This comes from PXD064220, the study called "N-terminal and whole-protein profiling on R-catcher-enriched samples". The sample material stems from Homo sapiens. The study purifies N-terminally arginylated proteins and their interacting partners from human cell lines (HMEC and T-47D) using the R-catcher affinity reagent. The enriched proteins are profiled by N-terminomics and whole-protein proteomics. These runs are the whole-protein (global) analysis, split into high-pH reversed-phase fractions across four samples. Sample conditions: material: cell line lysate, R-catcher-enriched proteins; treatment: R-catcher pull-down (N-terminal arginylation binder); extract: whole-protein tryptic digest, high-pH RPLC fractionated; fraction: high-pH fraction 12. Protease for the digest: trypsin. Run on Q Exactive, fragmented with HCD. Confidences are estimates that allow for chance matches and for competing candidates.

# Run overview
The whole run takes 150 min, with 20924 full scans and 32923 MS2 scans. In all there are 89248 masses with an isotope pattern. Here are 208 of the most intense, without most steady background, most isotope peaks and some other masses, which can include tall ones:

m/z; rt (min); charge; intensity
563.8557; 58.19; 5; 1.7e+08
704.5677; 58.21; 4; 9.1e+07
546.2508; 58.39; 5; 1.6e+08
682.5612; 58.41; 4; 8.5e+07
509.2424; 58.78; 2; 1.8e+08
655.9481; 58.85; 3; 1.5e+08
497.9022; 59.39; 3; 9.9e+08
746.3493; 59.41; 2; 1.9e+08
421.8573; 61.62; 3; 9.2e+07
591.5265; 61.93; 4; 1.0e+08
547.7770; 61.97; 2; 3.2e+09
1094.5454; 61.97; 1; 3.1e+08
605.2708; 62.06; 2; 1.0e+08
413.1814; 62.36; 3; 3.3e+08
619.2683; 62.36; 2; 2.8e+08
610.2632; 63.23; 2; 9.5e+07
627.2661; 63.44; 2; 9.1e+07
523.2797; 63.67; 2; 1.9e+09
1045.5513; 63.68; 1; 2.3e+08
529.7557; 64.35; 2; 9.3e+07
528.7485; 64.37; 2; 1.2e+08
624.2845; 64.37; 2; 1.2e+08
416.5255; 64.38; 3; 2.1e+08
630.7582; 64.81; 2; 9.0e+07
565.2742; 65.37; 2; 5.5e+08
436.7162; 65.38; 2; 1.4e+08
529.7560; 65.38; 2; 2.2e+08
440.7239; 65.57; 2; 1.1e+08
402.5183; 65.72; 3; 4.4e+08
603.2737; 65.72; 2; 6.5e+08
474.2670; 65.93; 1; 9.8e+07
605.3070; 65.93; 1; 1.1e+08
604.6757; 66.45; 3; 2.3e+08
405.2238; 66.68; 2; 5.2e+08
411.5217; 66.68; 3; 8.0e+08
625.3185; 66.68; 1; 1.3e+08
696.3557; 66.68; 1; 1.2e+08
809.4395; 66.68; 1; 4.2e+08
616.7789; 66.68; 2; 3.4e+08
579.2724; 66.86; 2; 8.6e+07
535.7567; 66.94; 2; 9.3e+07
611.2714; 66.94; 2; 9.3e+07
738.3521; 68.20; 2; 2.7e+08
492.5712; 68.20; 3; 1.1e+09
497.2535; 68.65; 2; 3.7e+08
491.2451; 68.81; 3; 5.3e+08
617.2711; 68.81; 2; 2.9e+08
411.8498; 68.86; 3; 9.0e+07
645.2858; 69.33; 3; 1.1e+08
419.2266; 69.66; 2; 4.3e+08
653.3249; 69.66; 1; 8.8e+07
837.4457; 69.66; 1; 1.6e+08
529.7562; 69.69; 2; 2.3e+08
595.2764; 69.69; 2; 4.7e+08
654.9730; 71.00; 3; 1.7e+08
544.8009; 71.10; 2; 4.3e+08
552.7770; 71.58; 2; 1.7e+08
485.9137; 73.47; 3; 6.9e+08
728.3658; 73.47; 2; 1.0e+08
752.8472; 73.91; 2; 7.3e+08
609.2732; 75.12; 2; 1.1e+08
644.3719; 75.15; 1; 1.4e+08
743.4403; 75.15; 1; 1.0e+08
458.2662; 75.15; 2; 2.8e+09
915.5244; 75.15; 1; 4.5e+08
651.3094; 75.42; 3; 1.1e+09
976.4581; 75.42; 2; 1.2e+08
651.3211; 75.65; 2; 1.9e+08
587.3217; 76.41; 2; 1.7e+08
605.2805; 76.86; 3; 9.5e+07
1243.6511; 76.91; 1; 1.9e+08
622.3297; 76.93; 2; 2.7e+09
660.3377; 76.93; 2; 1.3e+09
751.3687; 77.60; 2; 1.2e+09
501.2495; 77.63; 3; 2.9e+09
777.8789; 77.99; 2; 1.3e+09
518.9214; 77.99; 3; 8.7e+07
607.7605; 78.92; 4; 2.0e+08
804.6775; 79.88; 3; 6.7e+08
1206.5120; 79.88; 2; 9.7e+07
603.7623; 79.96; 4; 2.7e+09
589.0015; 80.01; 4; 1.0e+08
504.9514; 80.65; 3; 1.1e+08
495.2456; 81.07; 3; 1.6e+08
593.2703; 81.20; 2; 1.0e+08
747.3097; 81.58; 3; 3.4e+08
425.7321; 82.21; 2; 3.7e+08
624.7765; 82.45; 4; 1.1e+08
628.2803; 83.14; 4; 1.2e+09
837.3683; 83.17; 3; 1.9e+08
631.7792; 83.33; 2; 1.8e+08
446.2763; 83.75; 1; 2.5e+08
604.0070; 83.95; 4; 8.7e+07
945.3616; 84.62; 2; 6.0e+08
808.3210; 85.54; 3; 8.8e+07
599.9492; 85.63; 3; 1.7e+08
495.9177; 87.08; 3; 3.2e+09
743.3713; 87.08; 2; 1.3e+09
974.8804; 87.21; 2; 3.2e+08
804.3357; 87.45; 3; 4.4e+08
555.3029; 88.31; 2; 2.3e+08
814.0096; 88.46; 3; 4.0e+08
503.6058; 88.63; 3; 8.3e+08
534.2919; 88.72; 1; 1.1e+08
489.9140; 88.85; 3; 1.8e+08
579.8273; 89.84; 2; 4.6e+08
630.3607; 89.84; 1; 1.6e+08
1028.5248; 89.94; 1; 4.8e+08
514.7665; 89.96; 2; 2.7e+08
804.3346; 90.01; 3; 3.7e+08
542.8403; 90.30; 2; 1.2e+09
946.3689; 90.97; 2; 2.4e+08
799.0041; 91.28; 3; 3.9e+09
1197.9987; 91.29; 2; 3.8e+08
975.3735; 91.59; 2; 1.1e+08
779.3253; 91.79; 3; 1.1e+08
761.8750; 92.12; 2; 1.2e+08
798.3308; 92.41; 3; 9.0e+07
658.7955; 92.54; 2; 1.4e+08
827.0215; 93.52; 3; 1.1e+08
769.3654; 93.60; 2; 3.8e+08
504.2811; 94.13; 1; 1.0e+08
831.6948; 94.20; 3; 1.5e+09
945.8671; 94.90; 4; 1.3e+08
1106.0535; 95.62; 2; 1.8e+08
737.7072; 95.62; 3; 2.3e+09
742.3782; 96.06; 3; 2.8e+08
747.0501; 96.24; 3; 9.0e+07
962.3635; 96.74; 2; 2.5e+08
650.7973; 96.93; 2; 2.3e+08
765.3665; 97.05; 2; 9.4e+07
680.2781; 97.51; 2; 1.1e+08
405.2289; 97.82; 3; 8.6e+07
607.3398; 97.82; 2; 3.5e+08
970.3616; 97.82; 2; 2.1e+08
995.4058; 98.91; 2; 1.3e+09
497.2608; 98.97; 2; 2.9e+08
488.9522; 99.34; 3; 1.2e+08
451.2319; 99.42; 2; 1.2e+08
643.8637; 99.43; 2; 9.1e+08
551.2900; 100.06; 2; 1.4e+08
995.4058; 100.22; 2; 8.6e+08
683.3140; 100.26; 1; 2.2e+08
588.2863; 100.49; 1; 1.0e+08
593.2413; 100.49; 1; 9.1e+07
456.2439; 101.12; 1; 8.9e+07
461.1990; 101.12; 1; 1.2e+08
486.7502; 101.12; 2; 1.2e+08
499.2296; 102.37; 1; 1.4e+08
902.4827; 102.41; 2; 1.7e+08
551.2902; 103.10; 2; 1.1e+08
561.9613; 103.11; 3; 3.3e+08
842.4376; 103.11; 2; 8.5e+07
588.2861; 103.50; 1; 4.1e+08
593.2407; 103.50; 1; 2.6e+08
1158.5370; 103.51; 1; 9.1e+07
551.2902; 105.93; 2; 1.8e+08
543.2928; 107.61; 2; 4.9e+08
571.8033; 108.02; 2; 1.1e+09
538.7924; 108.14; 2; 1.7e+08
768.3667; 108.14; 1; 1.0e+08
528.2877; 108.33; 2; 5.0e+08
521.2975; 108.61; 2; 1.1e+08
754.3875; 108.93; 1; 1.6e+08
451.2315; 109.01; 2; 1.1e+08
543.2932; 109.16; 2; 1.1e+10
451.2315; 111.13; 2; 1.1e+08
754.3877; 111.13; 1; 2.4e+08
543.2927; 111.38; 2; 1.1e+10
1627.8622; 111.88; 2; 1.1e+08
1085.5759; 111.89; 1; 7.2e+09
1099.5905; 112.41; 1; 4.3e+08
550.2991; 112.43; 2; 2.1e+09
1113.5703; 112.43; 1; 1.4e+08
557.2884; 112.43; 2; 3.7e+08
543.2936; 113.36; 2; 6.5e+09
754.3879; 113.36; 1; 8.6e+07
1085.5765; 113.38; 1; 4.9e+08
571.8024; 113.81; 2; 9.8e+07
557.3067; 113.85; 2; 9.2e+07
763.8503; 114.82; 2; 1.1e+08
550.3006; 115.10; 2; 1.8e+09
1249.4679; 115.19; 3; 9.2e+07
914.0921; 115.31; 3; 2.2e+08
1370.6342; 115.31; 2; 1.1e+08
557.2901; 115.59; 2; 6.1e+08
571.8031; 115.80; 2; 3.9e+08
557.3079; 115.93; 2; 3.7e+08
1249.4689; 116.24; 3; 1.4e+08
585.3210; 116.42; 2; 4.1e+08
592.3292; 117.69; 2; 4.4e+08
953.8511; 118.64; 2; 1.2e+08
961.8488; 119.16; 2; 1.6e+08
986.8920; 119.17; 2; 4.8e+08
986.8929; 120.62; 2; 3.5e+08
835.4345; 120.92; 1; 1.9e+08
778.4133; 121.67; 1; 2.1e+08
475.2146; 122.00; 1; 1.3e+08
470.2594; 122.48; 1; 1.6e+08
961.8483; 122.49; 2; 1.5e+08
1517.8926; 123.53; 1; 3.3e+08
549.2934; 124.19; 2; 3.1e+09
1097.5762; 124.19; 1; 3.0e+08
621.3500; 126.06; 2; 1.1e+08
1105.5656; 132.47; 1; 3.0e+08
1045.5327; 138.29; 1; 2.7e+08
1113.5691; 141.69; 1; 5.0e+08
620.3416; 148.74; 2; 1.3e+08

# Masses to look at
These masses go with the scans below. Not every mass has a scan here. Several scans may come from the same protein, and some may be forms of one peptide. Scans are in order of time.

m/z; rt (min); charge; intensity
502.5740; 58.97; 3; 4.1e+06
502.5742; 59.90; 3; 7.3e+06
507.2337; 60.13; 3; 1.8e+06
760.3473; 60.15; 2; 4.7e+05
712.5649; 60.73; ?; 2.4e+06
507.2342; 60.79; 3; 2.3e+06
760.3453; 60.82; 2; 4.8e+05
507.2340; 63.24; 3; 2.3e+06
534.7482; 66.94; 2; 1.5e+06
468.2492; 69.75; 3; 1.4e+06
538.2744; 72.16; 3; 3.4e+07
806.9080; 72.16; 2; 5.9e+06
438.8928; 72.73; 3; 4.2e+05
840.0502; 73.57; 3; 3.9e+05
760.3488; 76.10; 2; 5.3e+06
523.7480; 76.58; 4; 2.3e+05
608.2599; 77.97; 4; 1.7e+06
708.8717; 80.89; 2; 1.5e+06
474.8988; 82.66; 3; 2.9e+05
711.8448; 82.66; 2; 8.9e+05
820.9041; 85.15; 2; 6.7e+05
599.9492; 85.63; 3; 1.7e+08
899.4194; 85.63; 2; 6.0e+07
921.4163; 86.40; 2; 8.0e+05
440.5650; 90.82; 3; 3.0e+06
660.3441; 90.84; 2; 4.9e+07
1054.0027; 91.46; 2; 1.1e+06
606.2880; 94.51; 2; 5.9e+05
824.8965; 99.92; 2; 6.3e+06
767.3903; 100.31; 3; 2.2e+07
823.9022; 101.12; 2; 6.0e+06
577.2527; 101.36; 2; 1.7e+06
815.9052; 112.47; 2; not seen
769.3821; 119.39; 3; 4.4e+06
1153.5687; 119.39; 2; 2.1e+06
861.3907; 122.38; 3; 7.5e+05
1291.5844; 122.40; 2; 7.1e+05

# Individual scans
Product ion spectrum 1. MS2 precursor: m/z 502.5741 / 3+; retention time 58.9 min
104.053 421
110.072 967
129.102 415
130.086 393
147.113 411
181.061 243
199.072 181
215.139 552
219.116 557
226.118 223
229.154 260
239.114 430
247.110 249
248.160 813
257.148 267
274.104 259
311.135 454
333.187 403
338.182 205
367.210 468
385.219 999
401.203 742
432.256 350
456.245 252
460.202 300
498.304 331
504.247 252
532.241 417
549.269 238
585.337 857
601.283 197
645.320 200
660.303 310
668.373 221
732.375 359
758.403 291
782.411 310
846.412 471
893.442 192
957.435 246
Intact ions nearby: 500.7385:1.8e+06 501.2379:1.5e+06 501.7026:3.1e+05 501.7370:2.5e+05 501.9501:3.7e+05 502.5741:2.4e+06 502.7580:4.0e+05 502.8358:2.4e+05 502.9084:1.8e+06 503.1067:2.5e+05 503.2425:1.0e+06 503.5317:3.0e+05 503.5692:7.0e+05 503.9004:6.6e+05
Top hit: LE(me)SGMQNM(ox)SIHTK
Chance of being right: 85%
Close rivals: something else (15%)
Interpreted peaks: 147.113 is y1 | 248.160 is y2 | 385.219 is y3 | 498.304 is y4 | 585.337 is y5 | 732.375 is y6 | 846.412 is y7 | 257.148 is b2 | 401.203 is b4 | 532.241 is b5 | 660.303 is b6 | 129.102 is y1-18 | 130.086 is y1-17 | 367.210 is y3-18 | 668.373 is y6-64 | 782.411 is y7-64 | 957.435 is y8-17 | 229.154 is a2 | 504.247 is a5 | 239.114 is internal HT | 338.182 is internal SIH | 104.053 is immonium M | 110.072 is immonium H

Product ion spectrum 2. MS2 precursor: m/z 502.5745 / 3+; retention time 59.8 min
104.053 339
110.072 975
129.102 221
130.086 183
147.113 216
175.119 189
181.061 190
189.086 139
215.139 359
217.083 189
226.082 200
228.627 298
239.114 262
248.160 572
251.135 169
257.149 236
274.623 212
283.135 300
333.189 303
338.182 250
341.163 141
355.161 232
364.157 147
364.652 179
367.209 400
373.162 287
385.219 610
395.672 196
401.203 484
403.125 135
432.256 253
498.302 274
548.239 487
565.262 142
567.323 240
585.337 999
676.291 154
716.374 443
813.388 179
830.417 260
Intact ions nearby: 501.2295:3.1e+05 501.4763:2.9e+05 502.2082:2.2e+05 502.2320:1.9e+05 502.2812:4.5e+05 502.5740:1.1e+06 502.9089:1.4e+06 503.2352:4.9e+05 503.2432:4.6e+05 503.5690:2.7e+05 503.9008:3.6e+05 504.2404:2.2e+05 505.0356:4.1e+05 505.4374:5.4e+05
Same precursor as scan 1. A modification may sit on another residue here, which would move the fragments between the two sites. The peaks in common include that scan's b2, b4, y1, y2, y3, y4 and y5.
Top hit: LE(me)SGM(ox)QNMSIHTK
Chance of being right: 90%
Close rivals: none
Interpreted peaks: 147.113 is y1 | 248.160 is y2 | 385.219 is y3 | 498.302 is y4 | 585.337 is y5 | 716.374 is y6 | 830.417 is y7 | 257.149 is b2 | 401.203 is b4 | 548.239 is b5 | 676.291 is b6 | 129.102 is y1-18 | 130.086 is y1-17 | 367.209 is y3-18 | 567.323 is y5-18 | 813.388 is y7-17 | 239.114 is internal HT | 338.182 is internal SIH | 104.053 is immonium M | 110.072 is immonium H

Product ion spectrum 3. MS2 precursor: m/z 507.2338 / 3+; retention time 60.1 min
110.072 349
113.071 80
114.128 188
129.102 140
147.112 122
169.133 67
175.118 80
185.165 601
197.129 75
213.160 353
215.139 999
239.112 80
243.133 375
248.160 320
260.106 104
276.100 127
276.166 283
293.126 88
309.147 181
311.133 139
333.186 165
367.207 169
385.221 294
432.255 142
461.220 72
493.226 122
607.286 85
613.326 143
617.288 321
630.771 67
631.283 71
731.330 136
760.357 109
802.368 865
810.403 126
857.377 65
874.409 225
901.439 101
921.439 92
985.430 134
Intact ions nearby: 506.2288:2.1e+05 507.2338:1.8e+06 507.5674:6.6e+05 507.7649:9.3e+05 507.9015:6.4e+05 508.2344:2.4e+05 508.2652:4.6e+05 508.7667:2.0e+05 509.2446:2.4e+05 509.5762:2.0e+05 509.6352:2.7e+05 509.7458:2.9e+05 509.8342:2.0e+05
Compared with scan 2, this peptide measures about 13.98 Da heavier. The peaks in common include that scan's y1, y2 and y3.
Top hit: LESGMQNM(ox)S(fo)IHTK
Chance of being right: 90%
Close rivals: none
Interpreted peaks: 147.112 is y1 | 248.160 is y2 | 385.221 is y3 | 613.326 is y5 | 760.357 is y6 | 874.409 is y7 | 243.133 is b2 | 129.102 is y1-18 | 367.207 is y3-18 | 810.403 is y7-64 | 857.377 is y7-17 | 985.430 is y8-17 | 493.226 is y8-17(2+) | 630.771 is y11-17(2+) | 215.139 is a2 | 239.112 is internal HT | 260.106 is internal MQ | 276.100 is internal SGM | 110.072 is immonium H

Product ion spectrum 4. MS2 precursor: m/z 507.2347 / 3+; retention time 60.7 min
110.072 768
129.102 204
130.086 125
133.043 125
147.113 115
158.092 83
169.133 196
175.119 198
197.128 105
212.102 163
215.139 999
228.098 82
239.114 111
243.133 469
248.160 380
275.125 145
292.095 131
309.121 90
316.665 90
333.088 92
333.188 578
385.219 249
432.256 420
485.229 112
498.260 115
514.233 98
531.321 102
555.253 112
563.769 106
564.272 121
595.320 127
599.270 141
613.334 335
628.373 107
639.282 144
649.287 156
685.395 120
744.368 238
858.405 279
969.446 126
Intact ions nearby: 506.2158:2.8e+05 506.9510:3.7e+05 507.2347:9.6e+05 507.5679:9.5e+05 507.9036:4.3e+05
The same precursor as scan 3. A modification may sit on another residue here, which would move the fragments between the two sites. Shared peaks include that scan's b2, y1, y2, y3 and y5.
Top hit: LESGM(ox)QNMS(fo)IHTK
Chance of being right: 90%
Close rivals: none
Interpreted peaks: 147.113 is y1 | 248.160 is y2 | 385.219 is y3 | 613.334 is y5 | 744.368 is y6 | 858.405 is y7 | 639.282 is y11(2+) | 243.133 is b2 | 129.102 is y1-18 | 130.086 is y1-17 | 595.320 is y5-18 | 969.446 is y8-17 | 485.229 is y8-17(2+) | 215.139 is a2 | 239.114 is internal HT | 292.095 is internal SGM(ox) | 110.072 is immonium H

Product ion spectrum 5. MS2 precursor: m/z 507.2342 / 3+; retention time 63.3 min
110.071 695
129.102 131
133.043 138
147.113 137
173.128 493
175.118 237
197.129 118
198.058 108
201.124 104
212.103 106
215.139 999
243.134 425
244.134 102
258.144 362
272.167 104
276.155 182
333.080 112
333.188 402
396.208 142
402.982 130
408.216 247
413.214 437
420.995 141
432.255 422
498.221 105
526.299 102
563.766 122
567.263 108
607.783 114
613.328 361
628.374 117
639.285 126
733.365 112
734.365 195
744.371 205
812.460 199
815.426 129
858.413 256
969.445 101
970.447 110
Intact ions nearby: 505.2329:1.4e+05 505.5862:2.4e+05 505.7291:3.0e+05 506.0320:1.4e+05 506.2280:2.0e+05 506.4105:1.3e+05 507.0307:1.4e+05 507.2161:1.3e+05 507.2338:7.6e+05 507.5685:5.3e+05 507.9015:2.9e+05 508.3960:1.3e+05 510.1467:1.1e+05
The same precursor as scan 3, but 3 min later. A modification may sit on another residue here, which would move the fragments between the two sites. Recurring here: that scan's b2, y1 and y5.
Top hit: LESGM(ox)QNMSIHT(fo)K
Chance of being right: 90%
Close rivals: none
Interpreted peaks: 147.113 is y1 | 276.155 is y2 | 413.214 is y3 | 526.299 is y4 | 613.328 is y5 | 744.371 is y6 | 858.413 is y7 | 567.263 is y9(2+) | 639.285 is y11(2+) | 243.134 is b2 | 129.102 is y1-18 | 258.144 is y2-18 | 969.445 is y8-17 | 215.139 is a2 | 173.128 is internal SI-28 | 201.124 is internal SI | 110.071 is immonium H | 970.447 is y8-17 13C

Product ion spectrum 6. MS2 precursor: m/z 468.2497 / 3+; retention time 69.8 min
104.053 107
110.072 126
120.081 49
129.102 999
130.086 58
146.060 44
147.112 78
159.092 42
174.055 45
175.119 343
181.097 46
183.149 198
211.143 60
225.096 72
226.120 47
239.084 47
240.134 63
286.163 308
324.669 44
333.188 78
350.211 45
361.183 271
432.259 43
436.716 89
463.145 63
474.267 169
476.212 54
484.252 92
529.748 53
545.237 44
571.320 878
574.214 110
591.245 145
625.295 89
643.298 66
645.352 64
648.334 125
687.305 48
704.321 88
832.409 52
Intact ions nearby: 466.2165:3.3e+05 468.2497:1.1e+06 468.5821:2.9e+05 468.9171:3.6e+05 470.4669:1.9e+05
Top hit: KEW(diox)DLKPIADR
Chance of being right: 90%
Close rivals: none
Interpreted peaks: 175.119 is y1 | 361.183 is y3 | 181.097 is y3(2+) | 474.267 is y4 | 571.320 is y5 | 286.163 is y5(2+) | 350.211 is y6(2+) | 476.212 is b3 | 591.245 is b4 | 704.321 is b5 | 240.134 is b2-18 | 574.214 is b4-17 | 687.305 is b5-17 | 183.149 is internal PI-28 | 211.143 is internal PI | 463.145 is internal EW(diox)D | 159.092 is immonium W

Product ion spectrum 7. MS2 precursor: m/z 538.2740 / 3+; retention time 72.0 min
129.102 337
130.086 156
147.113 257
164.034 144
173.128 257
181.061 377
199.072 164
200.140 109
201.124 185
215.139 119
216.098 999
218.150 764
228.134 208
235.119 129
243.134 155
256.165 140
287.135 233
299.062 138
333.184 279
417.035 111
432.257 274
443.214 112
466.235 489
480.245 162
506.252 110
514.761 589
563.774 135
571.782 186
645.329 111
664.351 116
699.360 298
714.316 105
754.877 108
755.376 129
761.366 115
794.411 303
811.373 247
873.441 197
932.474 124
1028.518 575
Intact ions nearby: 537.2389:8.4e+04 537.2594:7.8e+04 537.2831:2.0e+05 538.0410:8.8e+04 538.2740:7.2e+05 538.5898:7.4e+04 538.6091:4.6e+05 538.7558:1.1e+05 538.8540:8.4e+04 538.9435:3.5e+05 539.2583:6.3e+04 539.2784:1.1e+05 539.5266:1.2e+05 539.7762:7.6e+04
Top hit: SQAALNPHNTVFDAK
Chance of being right: 99%
Close rivals: none
Interpreted peaks: 147.113 is y1 | 218.150 is y2 | 480.245 is y4 | 794.411 is y7 | 466.235 is y8(2+) | 1028.518 is y9 | 514.761 is y9(2+) | 571.782 is y10(2+) | 699.360 is y13(2+) | 216.098 is b2 | 287.135 is b3 | 129.102 is y1-18 | 130.086 is y1-17 | 200.140 is y2-18 | 201.124 is y2-17 | 506.252 is y9-17(2+) | 754.877 is y14-17(2+) | 199.072 is b2-17 | 228.134 is internal LN | 235.119 is internal PH | 256.165 is internal AAL | 755.376 is y14-17(2+) 13C

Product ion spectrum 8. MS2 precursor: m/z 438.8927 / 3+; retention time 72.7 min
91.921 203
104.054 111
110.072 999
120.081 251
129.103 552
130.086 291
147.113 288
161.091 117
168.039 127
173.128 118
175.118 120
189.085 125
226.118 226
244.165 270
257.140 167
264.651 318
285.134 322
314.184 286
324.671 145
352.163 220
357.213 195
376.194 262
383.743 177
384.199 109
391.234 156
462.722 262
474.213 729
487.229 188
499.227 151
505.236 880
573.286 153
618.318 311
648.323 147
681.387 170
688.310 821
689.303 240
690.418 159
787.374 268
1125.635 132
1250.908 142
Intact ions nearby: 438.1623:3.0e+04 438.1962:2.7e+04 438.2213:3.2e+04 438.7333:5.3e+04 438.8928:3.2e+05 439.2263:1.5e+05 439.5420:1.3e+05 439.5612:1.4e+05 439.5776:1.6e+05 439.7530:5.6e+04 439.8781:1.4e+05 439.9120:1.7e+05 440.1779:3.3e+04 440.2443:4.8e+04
Top hit: REMGVDVHFPK
Chance of being right: 99%
Close rivals: none
Interpreted peaks: 147.113 is y1 | 244.165 is y2 | 391.234 is y3 | 264.651 is y4(2+) | 314.184 is y5(2+) | 474.213 is b4 | 573.286 is b5 | 688.310 is b6 | 787.374 is b7 | 462.722 is b8(2+) | 129.103 is y1-18 | 130.086 is y1-17 | 257.140 is internal HF-28 | 285.134 is internal HF | 352.163 is internal DVH | 499.227 is internal DVHF | 104.054 is immonium M | 110.072 is immonium H | 120.081 is immonium F

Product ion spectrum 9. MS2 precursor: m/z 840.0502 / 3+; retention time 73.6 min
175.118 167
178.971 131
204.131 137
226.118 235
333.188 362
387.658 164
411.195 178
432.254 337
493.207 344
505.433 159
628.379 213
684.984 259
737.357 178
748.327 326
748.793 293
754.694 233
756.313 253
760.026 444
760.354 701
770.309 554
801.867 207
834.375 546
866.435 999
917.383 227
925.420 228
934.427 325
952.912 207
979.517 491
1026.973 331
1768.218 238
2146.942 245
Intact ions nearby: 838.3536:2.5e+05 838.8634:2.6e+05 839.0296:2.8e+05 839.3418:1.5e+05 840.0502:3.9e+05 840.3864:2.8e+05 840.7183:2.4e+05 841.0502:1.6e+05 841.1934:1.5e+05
Top hit: (pyro)-QEPQGQEHQGGENHLAENTLYR
Chance of being right: 90%
Close rivals: none
Interpreted peaks: 175.118 is y1 | 866.435 is y7 | 979.517 is y8 | 737.357 is y13(2+) | 934.427 is y16(2+) | 1026.973 is y18(2+) | 760.026 is y20(3+) | 917.383 is b8 | 770.309 is b14(2+) | 925.420 is y16-18(2+) | 834.375 is parent-17(3+) | 226.118 is internal PQ | 411.195 is internal PQGQ | 760.354 is y20(3+) 13C

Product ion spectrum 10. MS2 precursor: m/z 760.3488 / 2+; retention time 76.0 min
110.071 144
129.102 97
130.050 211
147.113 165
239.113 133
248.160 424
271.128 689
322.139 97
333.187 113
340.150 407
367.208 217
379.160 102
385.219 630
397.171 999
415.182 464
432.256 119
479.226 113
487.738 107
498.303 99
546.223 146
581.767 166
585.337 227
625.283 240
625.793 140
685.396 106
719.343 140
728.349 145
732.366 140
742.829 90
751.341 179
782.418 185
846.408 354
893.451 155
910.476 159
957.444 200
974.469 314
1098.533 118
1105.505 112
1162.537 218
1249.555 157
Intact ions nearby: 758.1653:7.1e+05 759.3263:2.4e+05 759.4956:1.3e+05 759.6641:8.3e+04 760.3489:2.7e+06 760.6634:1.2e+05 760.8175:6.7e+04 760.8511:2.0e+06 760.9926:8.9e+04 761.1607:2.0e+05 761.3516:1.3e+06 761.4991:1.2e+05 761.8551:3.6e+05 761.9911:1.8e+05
The same neutral mass as scan 4, at another charge, but 15 min later. A modification may sit on another residue here, which would move the fragments between the two sites. Recurring here: that scan's y1, y2 and y3.
Top hit: (fo)-LESGMQNM(ox)SIHTK
Chance of being right: 90%
Close rivals: none
Interpreted peaks: 147.113 is y1 | 248.160 is y2 | 385.219 is y3 | 498.303 is y4 | 585.337 is y5 | 732.366 is y6 | 846.408 is y7 | 974.469 is y8 | 487.738 is y8(2+) | 1105.505 is y9 | 1162.537 is y10 | 581.767 is y10(2+) | 1249.555 is y11 | 625.283 is y11(2+) | 271.128 is b2 | 415.182 is b4 | 546.223 is b5 | 129.102 is y1-18 | 367.208 is y3-18 | 782.418 is y7-64 | 910.476 is y8-64 | 957.444 is y8-17 | 479.226 is y8-17(2+) | 1098.533 is y10-64 | 340.150 is b3-18 | 397.171 is b4-18 | 728.349 is parent-64(2+) | 751.341 is parent-18(2+) | 239.113 is internal HT | 110.071 is immonium H

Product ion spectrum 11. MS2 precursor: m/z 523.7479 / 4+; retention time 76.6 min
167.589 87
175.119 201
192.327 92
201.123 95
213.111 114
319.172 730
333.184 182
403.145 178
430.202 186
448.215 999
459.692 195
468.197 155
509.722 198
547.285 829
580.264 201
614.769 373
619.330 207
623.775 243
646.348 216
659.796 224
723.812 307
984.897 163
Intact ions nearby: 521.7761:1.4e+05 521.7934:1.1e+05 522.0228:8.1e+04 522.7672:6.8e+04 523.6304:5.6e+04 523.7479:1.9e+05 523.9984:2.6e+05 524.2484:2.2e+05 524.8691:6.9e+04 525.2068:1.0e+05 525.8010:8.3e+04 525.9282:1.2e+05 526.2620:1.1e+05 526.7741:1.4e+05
Top hit: HGEDNDHLQLSAEVVEGSR
Chance of being right: 99%
Close rivals: none
Interpreted peaks: 175.119 is y1 | 319.172 is y3 | 448.215 is y4 | 547.285 is y5 | 646.348 is y6 | 403.145 is b7(2+) | 459.692 is b8(2+) | 580.264 is b10(2+) | 623.775 is b11(2+) | 723.812 is b13(2+) | 430.202 is y4-18 | 614.769 is b11-18(2+) | 201.123 is internal LS

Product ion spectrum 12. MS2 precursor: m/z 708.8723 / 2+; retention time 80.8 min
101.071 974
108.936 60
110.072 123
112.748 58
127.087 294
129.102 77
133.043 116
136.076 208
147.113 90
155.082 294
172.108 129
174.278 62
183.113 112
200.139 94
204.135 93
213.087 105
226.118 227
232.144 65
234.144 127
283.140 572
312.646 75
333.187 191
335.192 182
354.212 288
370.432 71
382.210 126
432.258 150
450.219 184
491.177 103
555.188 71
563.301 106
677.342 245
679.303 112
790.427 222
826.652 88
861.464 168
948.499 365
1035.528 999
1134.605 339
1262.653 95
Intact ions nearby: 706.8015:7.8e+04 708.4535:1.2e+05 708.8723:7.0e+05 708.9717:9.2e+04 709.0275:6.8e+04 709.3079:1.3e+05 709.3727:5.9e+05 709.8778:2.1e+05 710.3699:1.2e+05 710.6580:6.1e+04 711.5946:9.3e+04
Top hit: GPQVSSALNLDTSK
Chance of being right: 99%
Close rivals: none
Interpreted peaks: 147.113 is y1 | 234.144 is y2 | 335.192 is y3 | 450.219 is y4 | 563.301 is y5 | 677.342 is y6 | 790.427 is y7 | 861.464 is y8 | 948.499 is y9 | 1035.528 is y10 | 1134.605 is y11 | 1262.653 is y12 | 155.082 is b2 | 283.140 is b3 | 382.210 is b4 | 129.102 is y1-18 | 127.087 is a2 | 354.212 is a4 | 226.118 is internal PQ | 101.071 is immonium Q

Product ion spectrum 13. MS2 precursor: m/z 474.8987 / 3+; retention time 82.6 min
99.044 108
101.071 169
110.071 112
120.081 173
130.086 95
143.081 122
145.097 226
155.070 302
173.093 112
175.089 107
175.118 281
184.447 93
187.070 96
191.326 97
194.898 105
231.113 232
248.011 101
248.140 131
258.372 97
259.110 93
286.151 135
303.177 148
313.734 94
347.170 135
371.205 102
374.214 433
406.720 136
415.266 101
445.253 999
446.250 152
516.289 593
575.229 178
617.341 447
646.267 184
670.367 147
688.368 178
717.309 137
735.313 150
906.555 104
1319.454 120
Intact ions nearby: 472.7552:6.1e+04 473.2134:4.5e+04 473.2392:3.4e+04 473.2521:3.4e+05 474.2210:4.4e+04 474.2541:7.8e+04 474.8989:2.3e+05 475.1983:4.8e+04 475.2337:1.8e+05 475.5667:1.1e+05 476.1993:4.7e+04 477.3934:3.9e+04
Top hit: QFAMDAAATAAAQR
Chance of being right: 99%
Close rivals: none
Interpreted peaks: 175.118 is y1 | 303.177 is y2 | 374.214 is y3 | 445.253 is y4 | 516.289 is y5 | 617.341 is y6 | 688.368 is y7 | 347.170 is b3 | 735.313 is b7 | 286.151 is y2-17 | 670.367 is y7-18 | 371.205 is y8-18(2+) | 406.720 is y9-18(2+) | 259.110 is b2-17 | 575.229 is b5-18 | 646.267 is b6-18 | 717.309 is b7-18 | 101.071 is a1 | 248.140 is a2 | 143.081 is internal AA | 145.097 is internal AT-28 | 173.093 is internal AT | 187.070 is internal DA | 120.081 is immonium F

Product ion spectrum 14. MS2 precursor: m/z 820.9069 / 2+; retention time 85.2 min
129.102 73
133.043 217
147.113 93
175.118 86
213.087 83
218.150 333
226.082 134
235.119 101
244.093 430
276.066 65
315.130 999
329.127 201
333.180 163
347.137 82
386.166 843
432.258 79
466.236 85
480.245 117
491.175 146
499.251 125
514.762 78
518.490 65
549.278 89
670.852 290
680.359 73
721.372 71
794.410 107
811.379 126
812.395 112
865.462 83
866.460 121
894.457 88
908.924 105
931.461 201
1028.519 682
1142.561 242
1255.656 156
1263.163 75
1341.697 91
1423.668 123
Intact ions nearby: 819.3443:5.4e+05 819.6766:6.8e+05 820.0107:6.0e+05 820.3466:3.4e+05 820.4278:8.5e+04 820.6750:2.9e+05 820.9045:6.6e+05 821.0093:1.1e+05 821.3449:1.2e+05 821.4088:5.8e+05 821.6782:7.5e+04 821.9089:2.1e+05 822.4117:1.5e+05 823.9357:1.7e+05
Compared with scan 7, the neutral mass is about 28.00 Da heavier. The peaks in common include that scan's y1, y2, y4, y7, y8(2+), y9 and y9(2+). Shifted by that mass: scan 7's b2 to 244.093, b3 to 315.130.
Top hit: (fo)-SQAALNPHNTVFDAK
Chance of being right: 90%
Close rivals: none
Interpreted peaks: 147.113 is y1 | 218.150 is y2 | 333.180 is y3 | 480.245 is y4 | 680.359 is y6 | 794.410 is y7 | 931.461 is y8 | 466.236 is y8(2+) | 1028.519 is y9 | 514.762 is y9(2+) | 1142.561 is y10 | 1255.656 is y11 | 244.093 is b2 | 315.130 is b3 | 386.166 is b4 | 499.251 is b5 | 1423.668 is b13 | 129.102 is y1-18 | 226.082 is b2-18 | 812.395 is parent-17(2+) | 235.119 is internal PH | 549.278 is internal PHNTV

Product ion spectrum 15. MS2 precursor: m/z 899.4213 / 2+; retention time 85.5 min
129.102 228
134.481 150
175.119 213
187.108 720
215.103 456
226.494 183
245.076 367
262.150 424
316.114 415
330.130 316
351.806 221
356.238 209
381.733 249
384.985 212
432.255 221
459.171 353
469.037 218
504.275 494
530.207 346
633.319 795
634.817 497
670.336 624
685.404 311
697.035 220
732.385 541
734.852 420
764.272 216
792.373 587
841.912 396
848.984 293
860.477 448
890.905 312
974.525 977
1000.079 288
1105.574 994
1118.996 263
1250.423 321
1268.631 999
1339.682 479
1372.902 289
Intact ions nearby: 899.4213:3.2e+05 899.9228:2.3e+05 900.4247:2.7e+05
Top hit: DVDEAYMNKVELESR
Chance of being right: 99%
Close rivals: none
Interpreted peaks: 175.119 is y1 | 262.150 is y2 | 504.275 is y4 | 633.319 is y5 | 732.385 is y6 | 860.477 is y7 | 974.525 is y8 | 1105.574 is y9 | 1268.631 is y10 | 634.817 is y10(2+) | 1339.682 is y11 | 670.336 is y11(2+) | 734.852 is y12(2+) | 792.373 is y13(2+) | 841.912 is y14(2+) | 215.103 is b2 | 330.130 is b3 | 459.171 is b4 | 530.207 is b5 | 187.108 is a2 | 890.905 is parent-17(2+) | 245.076 is internal DE | 316.114 is internal DEA

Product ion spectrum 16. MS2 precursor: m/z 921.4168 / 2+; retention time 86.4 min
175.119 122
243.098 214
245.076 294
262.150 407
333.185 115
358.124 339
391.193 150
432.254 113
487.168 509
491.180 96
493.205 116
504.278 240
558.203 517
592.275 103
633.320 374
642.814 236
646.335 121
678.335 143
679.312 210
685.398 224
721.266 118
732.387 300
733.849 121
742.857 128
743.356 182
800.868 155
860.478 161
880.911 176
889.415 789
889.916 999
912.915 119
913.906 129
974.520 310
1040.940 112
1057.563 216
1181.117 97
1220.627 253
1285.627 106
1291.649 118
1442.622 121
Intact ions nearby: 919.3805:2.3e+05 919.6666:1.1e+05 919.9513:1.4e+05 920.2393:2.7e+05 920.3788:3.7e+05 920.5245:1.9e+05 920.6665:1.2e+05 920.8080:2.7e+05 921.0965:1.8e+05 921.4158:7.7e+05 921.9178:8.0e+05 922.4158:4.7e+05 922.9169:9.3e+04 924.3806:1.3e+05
Against scan 15, the neutral mass is about 43.99 Da heavier. Shared peaks include scan 15's y1, y2, y4, y5, y6, y7 and y8.
Top hit: (fo)-DVDEAYM(ox)NKVELESR
Chance of being right: 90%
Close rivals: none
Interpreted peaks: 175.119 is y1 | 262.150 is y2 | 391.193 is y3 | 504.278 is y4 | 633.320 is y5 | 732.387 is y6 | 860.478 is y7 | 974.520 is y8 | 642.814 is y10(2+) | 678.335 is y11(2+) | 742.857 is y12(2+) | 243.098 is b2 | 358.124 is b3 | 487.168 is b4 | 558.203 is b5 | 721.266 is b6 | 1057.563 is y9-64 | 1220.627 is y10-64 | 646.335 is y11-64(2+) | 733.849 is y12-18(2+) | 889.415 is parent-64(2+) | 245.076 is internal DE | 743.356 is y12(2+) 13C | 889.916 is parent-64(2+) 13C

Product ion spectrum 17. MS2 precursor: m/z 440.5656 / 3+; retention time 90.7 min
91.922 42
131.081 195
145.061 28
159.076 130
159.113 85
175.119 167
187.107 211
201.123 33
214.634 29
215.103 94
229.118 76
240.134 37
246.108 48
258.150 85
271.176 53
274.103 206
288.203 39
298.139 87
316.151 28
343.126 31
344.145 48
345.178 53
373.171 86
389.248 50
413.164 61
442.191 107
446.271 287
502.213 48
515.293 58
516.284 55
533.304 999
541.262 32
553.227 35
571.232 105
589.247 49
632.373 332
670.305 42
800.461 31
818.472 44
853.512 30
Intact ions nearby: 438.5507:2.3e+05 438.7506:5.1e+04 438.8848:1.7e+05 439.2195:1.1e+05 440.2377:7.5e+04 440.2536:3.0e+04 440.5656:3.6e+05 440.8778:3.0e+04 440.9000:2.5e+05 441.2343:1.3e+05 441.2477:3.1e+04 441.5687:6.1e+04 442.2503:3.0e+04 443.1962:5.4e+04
Top hit: SADVESVVSGTLR
Chance of being right: 99%
Close rivals: none
Interpreted peaks: 175.119 is y1 | 288.203 is y2 | 389.248 is y3 | 446.271 is y4 | 533.304 is y5 | 632.373 is y6 | 818.472 is y8 | 159.076 is b2 | 274.103 is b3 | 373.171 is b4 | 502.213 is b5 | 589.247 is b6 | 271.176 is y2-17 | 214.634 is y4-18(2+) | 515.293 is y5-18 | 258.150 is y5-18(2+) | 800.461 is y8-18 | 571.232 is b6-18 | 670.305 is b7-18 | 131.081 is a2 | 246.108 is a3 | 345.178 is a4 | 145.061 is internal SG | 159.113 is internal SV-28 | 187.107 is internal SV | 201.123 is internal VE-28 | 215.103 is internal DV | 229.118 is internal VE | 298.139 is internal VES-18 | 316.151 is internal VES | 344.145 is internal DVE

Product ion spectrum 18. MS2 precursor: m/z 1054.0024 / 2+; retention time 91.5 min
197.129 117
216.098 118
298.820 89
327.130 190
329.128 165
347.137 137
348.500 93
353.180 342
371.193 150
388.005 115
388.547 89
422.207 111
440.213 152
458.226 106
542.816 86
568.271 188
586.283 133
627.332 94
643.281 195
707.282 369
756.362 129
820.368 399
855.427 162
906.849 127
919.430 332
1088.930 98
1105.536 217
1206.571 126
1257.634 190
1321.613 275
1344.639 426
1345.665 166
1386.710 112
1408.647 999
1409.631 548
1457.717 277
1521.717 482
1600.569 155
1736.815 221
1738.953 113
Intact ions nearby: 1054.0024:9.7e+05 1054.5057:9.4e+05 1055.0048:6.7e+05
Top hit: ELQSQISDTSVVLSM(ox)D(-h2o)NSR
Chance of being right: 55%
Close rivals: ELQSQISDTSVVLS(-h2o)M(ox)DNSR (15%); ELQSQISDTSVVLSM(ox)DNS(-h2o)R (15%)
The fragments leave the site open.
Interpreted peaks for the leading candidate: 707.282 is y6 | 820.368 is y7 | 919.430 is y8 | 1105.536 is y10 | 1206.571 is y11 | 1321.613 is y12 | 1408.647 is y13 | 1521.717 is y14 | 1736.815 is y16 | 371.193 is b3 | 458.226 is b4 | 586.283 is b5 | 643.281 is y6-64 | 756.362 is y7-64 | 1344.639 is y13-64 | 1457.717 is y14-64 | 353.180 is b3-18 | 440.213 is b4-18 | 568.271 is b5-18 | 216.098 is internal QS

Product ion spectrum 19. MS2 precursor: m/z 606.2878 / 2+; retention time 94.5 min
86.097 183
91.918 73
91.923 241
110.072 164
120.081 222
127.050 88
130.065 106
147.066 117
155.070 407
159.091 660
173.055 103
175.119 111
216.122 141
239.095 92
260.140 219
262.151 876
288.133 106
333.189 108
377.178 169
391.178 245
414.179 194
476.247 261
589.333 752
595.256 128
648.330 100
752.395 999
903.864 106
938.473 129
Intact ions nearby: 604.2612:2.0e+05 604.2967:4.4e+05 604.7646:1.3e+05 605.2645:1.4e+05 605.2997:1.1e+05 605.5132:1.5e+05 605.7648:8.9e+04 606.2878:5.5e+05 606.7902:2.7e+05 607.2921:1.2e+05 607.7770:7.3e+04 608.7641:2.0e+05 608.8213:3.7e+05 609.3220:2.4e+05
Top hit: GDTWYLVDSR
Chance of being right: 99%
Close rivals: none
Interpreted peaks: 175.119 is y1 | 262.151 is y2 | 377.178 is y3 | 476.247 is y4 | 589.333 is y5 | 752.395 is y6 | 938.473 is y7 | 173.055 is b2 | 260.140 is internal TW-28 | 288.133 is internal TW | 86.097 is immonium L/I | 159.091 is immonium W

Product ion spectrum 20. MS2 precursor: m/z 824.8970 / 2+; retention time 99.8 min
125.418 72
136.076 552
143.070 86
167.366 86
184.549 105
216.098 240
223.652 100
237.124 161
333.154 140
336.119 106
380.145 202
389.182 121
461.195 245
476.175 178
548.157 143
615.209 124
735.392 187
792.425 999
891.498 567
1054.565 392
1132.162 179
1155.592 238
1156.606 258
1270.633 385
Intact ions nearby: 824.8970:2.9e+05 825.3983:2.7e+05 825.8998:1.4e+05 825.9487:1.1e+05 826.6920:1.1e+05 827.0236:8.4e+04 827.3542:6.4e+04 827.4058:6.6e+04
Top hit: GGTYDTYVGSGW(diox)LIK
Chance of being right: 80%
Close rivals: something else (20%)
Interpreted peaks: 735.392 is y6 | 792.425 is y7 | 891.498 is y8 | 1054.565 is y9 | 1155.592 is y10 | 1270.633 is y11 | 216.098 is b3 | 476.175 is b5-18 | 380.145 is internal TYD | 389.182 is internal GW(diox)L | 136.076 is immonium Y

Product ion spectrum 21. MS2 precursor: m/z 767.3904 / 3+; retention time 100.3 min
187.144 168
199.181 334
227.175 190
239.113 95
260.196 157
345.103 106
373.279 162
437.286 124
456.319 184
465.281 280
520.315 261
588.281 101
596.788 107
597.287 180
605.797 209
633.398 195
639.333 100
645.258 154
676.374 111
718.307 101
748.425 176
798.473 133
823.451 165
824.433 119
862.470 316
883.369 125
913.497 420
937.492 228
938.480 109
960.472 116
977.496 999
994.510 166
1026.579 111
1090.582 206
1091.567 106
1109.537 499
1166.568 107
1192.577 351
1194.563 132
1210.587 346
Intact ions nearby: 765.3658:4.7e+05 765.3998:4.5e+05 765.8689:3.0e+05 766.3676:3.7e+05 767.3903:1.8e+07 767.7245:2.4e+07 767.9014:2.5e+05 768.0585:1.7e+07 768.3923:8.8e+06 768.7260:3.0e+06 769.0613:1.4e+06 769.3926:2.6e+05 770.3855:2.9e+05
Top hit: unassigned

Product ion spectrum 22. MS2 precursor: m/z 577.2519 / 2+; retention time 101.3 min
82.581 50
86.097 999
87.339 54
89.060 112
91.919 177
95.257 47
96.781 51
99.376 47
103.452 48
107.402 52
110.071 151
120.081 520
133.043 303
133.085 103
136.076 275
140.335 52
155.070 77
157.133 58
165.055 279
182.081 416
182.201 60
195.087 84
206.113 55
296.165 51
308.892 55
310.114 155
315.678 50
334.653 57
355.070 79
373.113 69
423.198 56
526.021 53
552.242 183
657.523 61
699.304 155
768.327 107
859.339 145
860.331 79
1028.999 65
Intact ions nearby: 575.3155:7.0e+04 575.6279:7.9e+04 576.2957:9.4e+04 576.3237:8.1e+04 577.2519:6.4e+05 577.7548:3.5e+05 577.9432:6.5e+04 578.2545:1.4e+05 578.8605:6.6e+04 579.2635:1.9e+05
Top hit: GHDLEFC(cam)LY
Chance of being right: 99%
Close rivals: none
Interpreted peaks: 182.081 is y1 | 195.087 is b2 | 310.114 is b3 | 423.198 is b4 | 552.242 is b5 | 699.304 is b6 | 859.339 is b7 | 86.097 is immonium L/I | 110.071 is immonium H | 120.081 is immonium F | 133.043 is immonium C(cam) | 136.076 is immonium Y

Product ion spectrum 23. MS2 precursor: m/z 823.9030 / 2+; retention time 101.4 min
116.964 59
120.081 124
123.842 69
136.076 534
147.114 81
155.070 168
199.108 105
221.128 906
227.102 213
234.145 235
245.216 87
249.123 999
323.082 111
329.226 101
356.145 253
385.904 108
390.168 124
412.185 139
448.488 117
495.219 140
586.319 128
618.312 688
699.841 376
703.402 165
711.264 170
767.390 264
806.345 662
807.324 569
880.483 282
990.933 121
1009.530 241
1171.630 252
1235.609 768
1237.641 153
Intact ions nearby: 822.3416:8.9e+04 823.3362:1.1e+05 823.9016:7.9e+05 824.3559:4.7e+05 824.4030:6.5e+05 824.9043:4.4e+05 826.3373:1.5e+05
Top hit: TFYPEEISSM(ox)VLSK
Chance of being right: 99%
Close rivals: none
Interpreted peaks: 147.114 is y1 | 234.145 is y2 | 767.390 is y7 | 880.483 is y8 | 1009.530 is y9 | 1235.609 is y11 | 618.312 is y11(2+) | 699.841 is y12(2+) | 249.123 is b2 | 412.185 is b3 | 703.402 is y7-64 | 221.128 is a2 | 199.108 is internal PE-28 | 227.102 is internal PE | 356.145 is internal PEE | 390.168 is internal YPE | 120.081 is immonium F | 136.076 is immonium Y

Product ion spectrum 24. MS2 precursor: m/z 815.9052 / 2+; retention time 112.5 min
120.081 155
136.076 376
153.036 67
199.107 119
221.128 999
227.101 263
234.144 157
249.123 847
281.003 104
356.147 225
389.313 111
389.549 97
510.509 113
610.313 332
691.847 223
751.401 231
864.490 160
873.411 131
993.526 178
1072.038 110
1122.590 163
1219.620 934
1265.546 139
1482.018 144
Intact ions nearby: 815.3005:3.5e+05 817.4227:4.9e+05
Compared with scan 23, the neutral mass is about 16.00 Da lighter. The peaks in common include scan 23's b2 and y2. Shifted by that mass, divided by the ion's charge: scan 23's y7 to 751.401, y8 to 864.490, y9 to 993.526, y11 to 1219.620, y11(2+) to 610.313.
Top hit: TFYPEEISSMVLSK
Chance of being right: 99%
Close rivals: none
Interpreted peaks: 234.144 is y2 | 751.401 is y7 | 864.490 is y8 | 993.526 is y9 | 1219.620 is y11 | 610.313 is y11(2+) | 691.847 is y12(2+) | 249.123 is b2 | 221.128 is a2 | 199.107 is internal PE-28 | 227.101 is internal PE | 356.147 is internal PEE | 120.081 is immonium F | 136.076 is immonium Y

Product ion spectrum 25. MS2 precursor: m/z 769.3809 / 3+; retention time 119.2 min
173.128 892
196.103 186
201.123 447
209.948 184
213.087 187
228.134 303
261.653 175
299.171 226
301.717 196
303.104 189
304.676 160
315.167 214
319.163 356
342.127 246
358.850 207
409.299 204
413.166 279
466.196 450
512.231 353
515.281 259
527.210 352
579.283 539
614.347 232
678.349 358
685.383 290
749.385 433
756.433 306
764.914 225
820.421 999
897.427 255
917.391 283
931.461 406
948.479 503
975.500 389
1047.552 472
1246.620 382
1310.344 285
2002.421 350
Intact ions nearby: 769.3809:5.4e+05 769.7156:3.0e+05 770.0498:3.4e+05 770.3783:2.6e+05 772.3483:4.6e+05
Top hit: SINPDEAVAYGAAVQAAVLM(ox)GDK
Chance of being right: 99%
Close rivals: none
Interpreted peaks: 319.163 is y3 | 466.196 is y4 | 579.283 is y5 | 678.349 is y6 | 749.385 is y7 | 820.421 is y8 | 948.479 is y9 | 1047.552 is y10 | 201.123 is b2 | 315.167 is b3 | 897.427 is b9 | 614.347 is y6-64 | 685.383 is y7-64 | 931.461 is y9-17 | 515.281 is y10-18(2+) | 173.128 is a2 | 213.087 is internal PD | 228.134 is internal IN | 299.171 is internal AVQ | 342.127 is internal PDE | 413.166 is internal PDEA | 512.231 is internal PDEAV

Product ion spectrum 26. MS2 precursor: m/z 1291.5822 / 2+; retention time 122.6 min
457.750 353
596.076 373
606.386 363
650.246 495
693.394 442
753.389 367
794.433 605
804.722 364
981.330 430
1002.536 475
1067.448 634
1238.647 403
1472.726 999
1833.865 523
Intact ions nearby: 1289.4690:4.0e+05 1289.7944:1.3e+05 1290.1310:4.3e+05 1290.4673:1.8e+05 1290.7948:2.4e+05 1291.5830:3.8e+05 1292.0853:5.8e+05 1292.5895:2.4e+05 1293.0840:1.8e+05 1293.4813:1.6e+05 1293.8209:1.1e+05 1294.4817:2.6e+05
Top hit: SSAGAM(ox)EVM(ox)DVFSTDDLTGFLQTK
Chance of being right: 90%
Close rivals: none
Interpreted peaks: 693.394 is y6 | 794.433 is y7 | 1472.726 is y13 | 1833.865 is y16 | 650.246 is b7

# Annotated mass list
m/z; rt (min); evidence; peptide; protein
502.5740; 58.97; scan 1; LE(me)SGMQNM(ox)SIHTK; KRT8 (or a close relative)
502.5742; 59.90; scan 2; LE(me)SGM(ox)QNMSIHTK; KRT8 (or a close relative)
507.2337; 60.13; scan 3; LESGMQNM(ox)S(fo)IHTK; KRT8 (or a close relative)
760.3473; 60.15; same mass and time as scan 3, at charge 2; LESGMQNM(ox)S(fo)IHTK; KRT8 (or a close relative)
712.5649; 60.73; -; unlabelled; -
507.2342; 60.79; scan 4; LESGM(ox)QNMS(fo)IHTK; KRT8 (or a close relative)
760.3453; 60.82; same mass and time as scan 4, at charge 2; LESGM(ox)QNMS(fo)IHTK; KRT8 (or a close relative)
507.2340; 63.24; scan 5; LESGM(ox)QNMSIHT(fo)K; KRT8 (or a close relative)
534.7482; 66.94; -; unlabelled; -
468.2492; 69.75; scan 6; KEW(diox)DLKPIADR; ALDH4A1
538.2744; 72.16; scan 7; SQAALNPHNTVFDAK; HSPA6 (or a close relative)
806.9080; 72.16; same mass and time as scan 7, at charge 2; SQAALNPHNTVFDAK; HSPA6 (or a close relative)
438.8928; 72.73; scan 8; REMGVDVHFPK; AHNAK
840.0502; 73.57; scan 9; (pyro)-QEPQGQEHQGGENHLAENTLYR; AMOTL2
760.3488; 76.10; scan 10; (fo)-LESGMQNM(ox)SIHTK; KRT8 (or a close relative)
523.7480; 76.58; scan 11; HGEDNDHLQLSAEVVEGSR; PJA2
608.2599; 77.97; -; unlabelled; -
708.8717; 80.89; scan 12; GPQVSSALNLDTSK; AHNAK
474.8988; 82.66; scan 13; QFAMDAAATAAAQR; AMOTL2
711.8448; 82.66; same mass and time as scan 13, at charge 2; QFAMDAAATAAAQR; AMOTL2
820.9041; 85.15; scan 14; (fo)-SQAALNPHNTVFDAK; HSPA6 (or a close relative)
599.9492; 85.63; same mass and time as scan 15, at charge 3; DVDEAYMNKVELESR; KRT8 (or a close relative)
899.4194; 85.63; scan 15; DVDEAYMNKVELESR; KRT8 (or a close relative)
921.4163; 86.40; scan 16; (fo)-DVDEAYM(ox)NKVELESR; KRT8 (or a close relative)
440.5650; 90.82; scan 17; SADVESVVSGTLR; ALDH4A1
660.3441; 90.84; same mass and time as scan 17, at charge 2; SADVESVVSGTLR; ALDH4A1
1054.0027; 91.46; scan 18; ELQSQISDTSVVLSM(ox)D(-h2o)NSR (site uncertain); KRT8 (or a close relative)
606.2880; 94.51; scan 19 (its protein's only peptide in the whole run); GDTWYLVDSR; USP15 (rests on one peptide)
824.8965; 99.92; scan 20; GGTYDTYVGSGW(diox)LIK (uncertain); FKBP10, if the peptide is right
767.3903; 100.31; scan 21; unlabelled; -
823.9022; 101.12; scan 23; TFYPEEISSM(ox)VLSK; HSPA6 (or a close relative)
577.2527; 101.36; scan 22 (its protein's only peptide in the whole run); GHDLEFC(cam)LY; SORT1 (rests on one peptide)
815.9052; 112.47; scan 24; TFYPEEISSMVLSK; HSPA6 (or a close relative)
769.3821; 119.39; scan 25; SINPDEAVAYGAAVQAAVLM(ox)GDK; HSPA6
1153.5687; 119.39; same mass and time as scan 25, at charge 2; SINPDEAVAYGAAVQAAVLM(ox)GDK; HSPA6
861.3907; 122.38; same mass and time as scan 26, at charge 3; SSAGAM(ox)EVM(ox)DVFSTDDLTGFLQTK; MRM1
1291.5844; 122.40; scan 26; SSAGAM(ox)EVM(ox)DVFSTDDLTGFLQTK; MRM1

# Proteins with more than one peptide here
- Scans 1, 2, 3, 4, 5, 10, 15, 16 and 18: 3 peptides of Keratin, type II cytoskeletal 8 (KRT8, P05787). These scans cover residues 199-213, 234-252 and 402-414 of its 483 residues. 1 of the peptides could also come from a close relative.
- Scans 6 and 17: 2 peptides of Delta-1-pyrroline-5-carboxylate dehydrogenase, mitochondrial (ALDH4A1, P30038). These scans cover residues 114-124 and 326-338 of its 563 residues.
- Scans 7, 14, 23, 24 and 25: 3 peptides of Heat shock 70 kDa protein 6 (HSPA6, P17066). These scans cover residues 59-73, 115-128 and 364-386 of its 643 residues. 2 of the peptides could also come from a close relative.
- Scans 8 and 12: 2 peptides of Neuroblast differentiation-associated protein AHNAK (AHNAK, Q09666). These scans cover residues 5599-5612 and 5676-5686 of its 5890 residues.
- Scans 9 and 13: 2 peptides of Angiomotin-like protein 2 (AMOTL2, Q9Y2J4). These scans cover residues 72-93 and 581-594 of its 779 residues.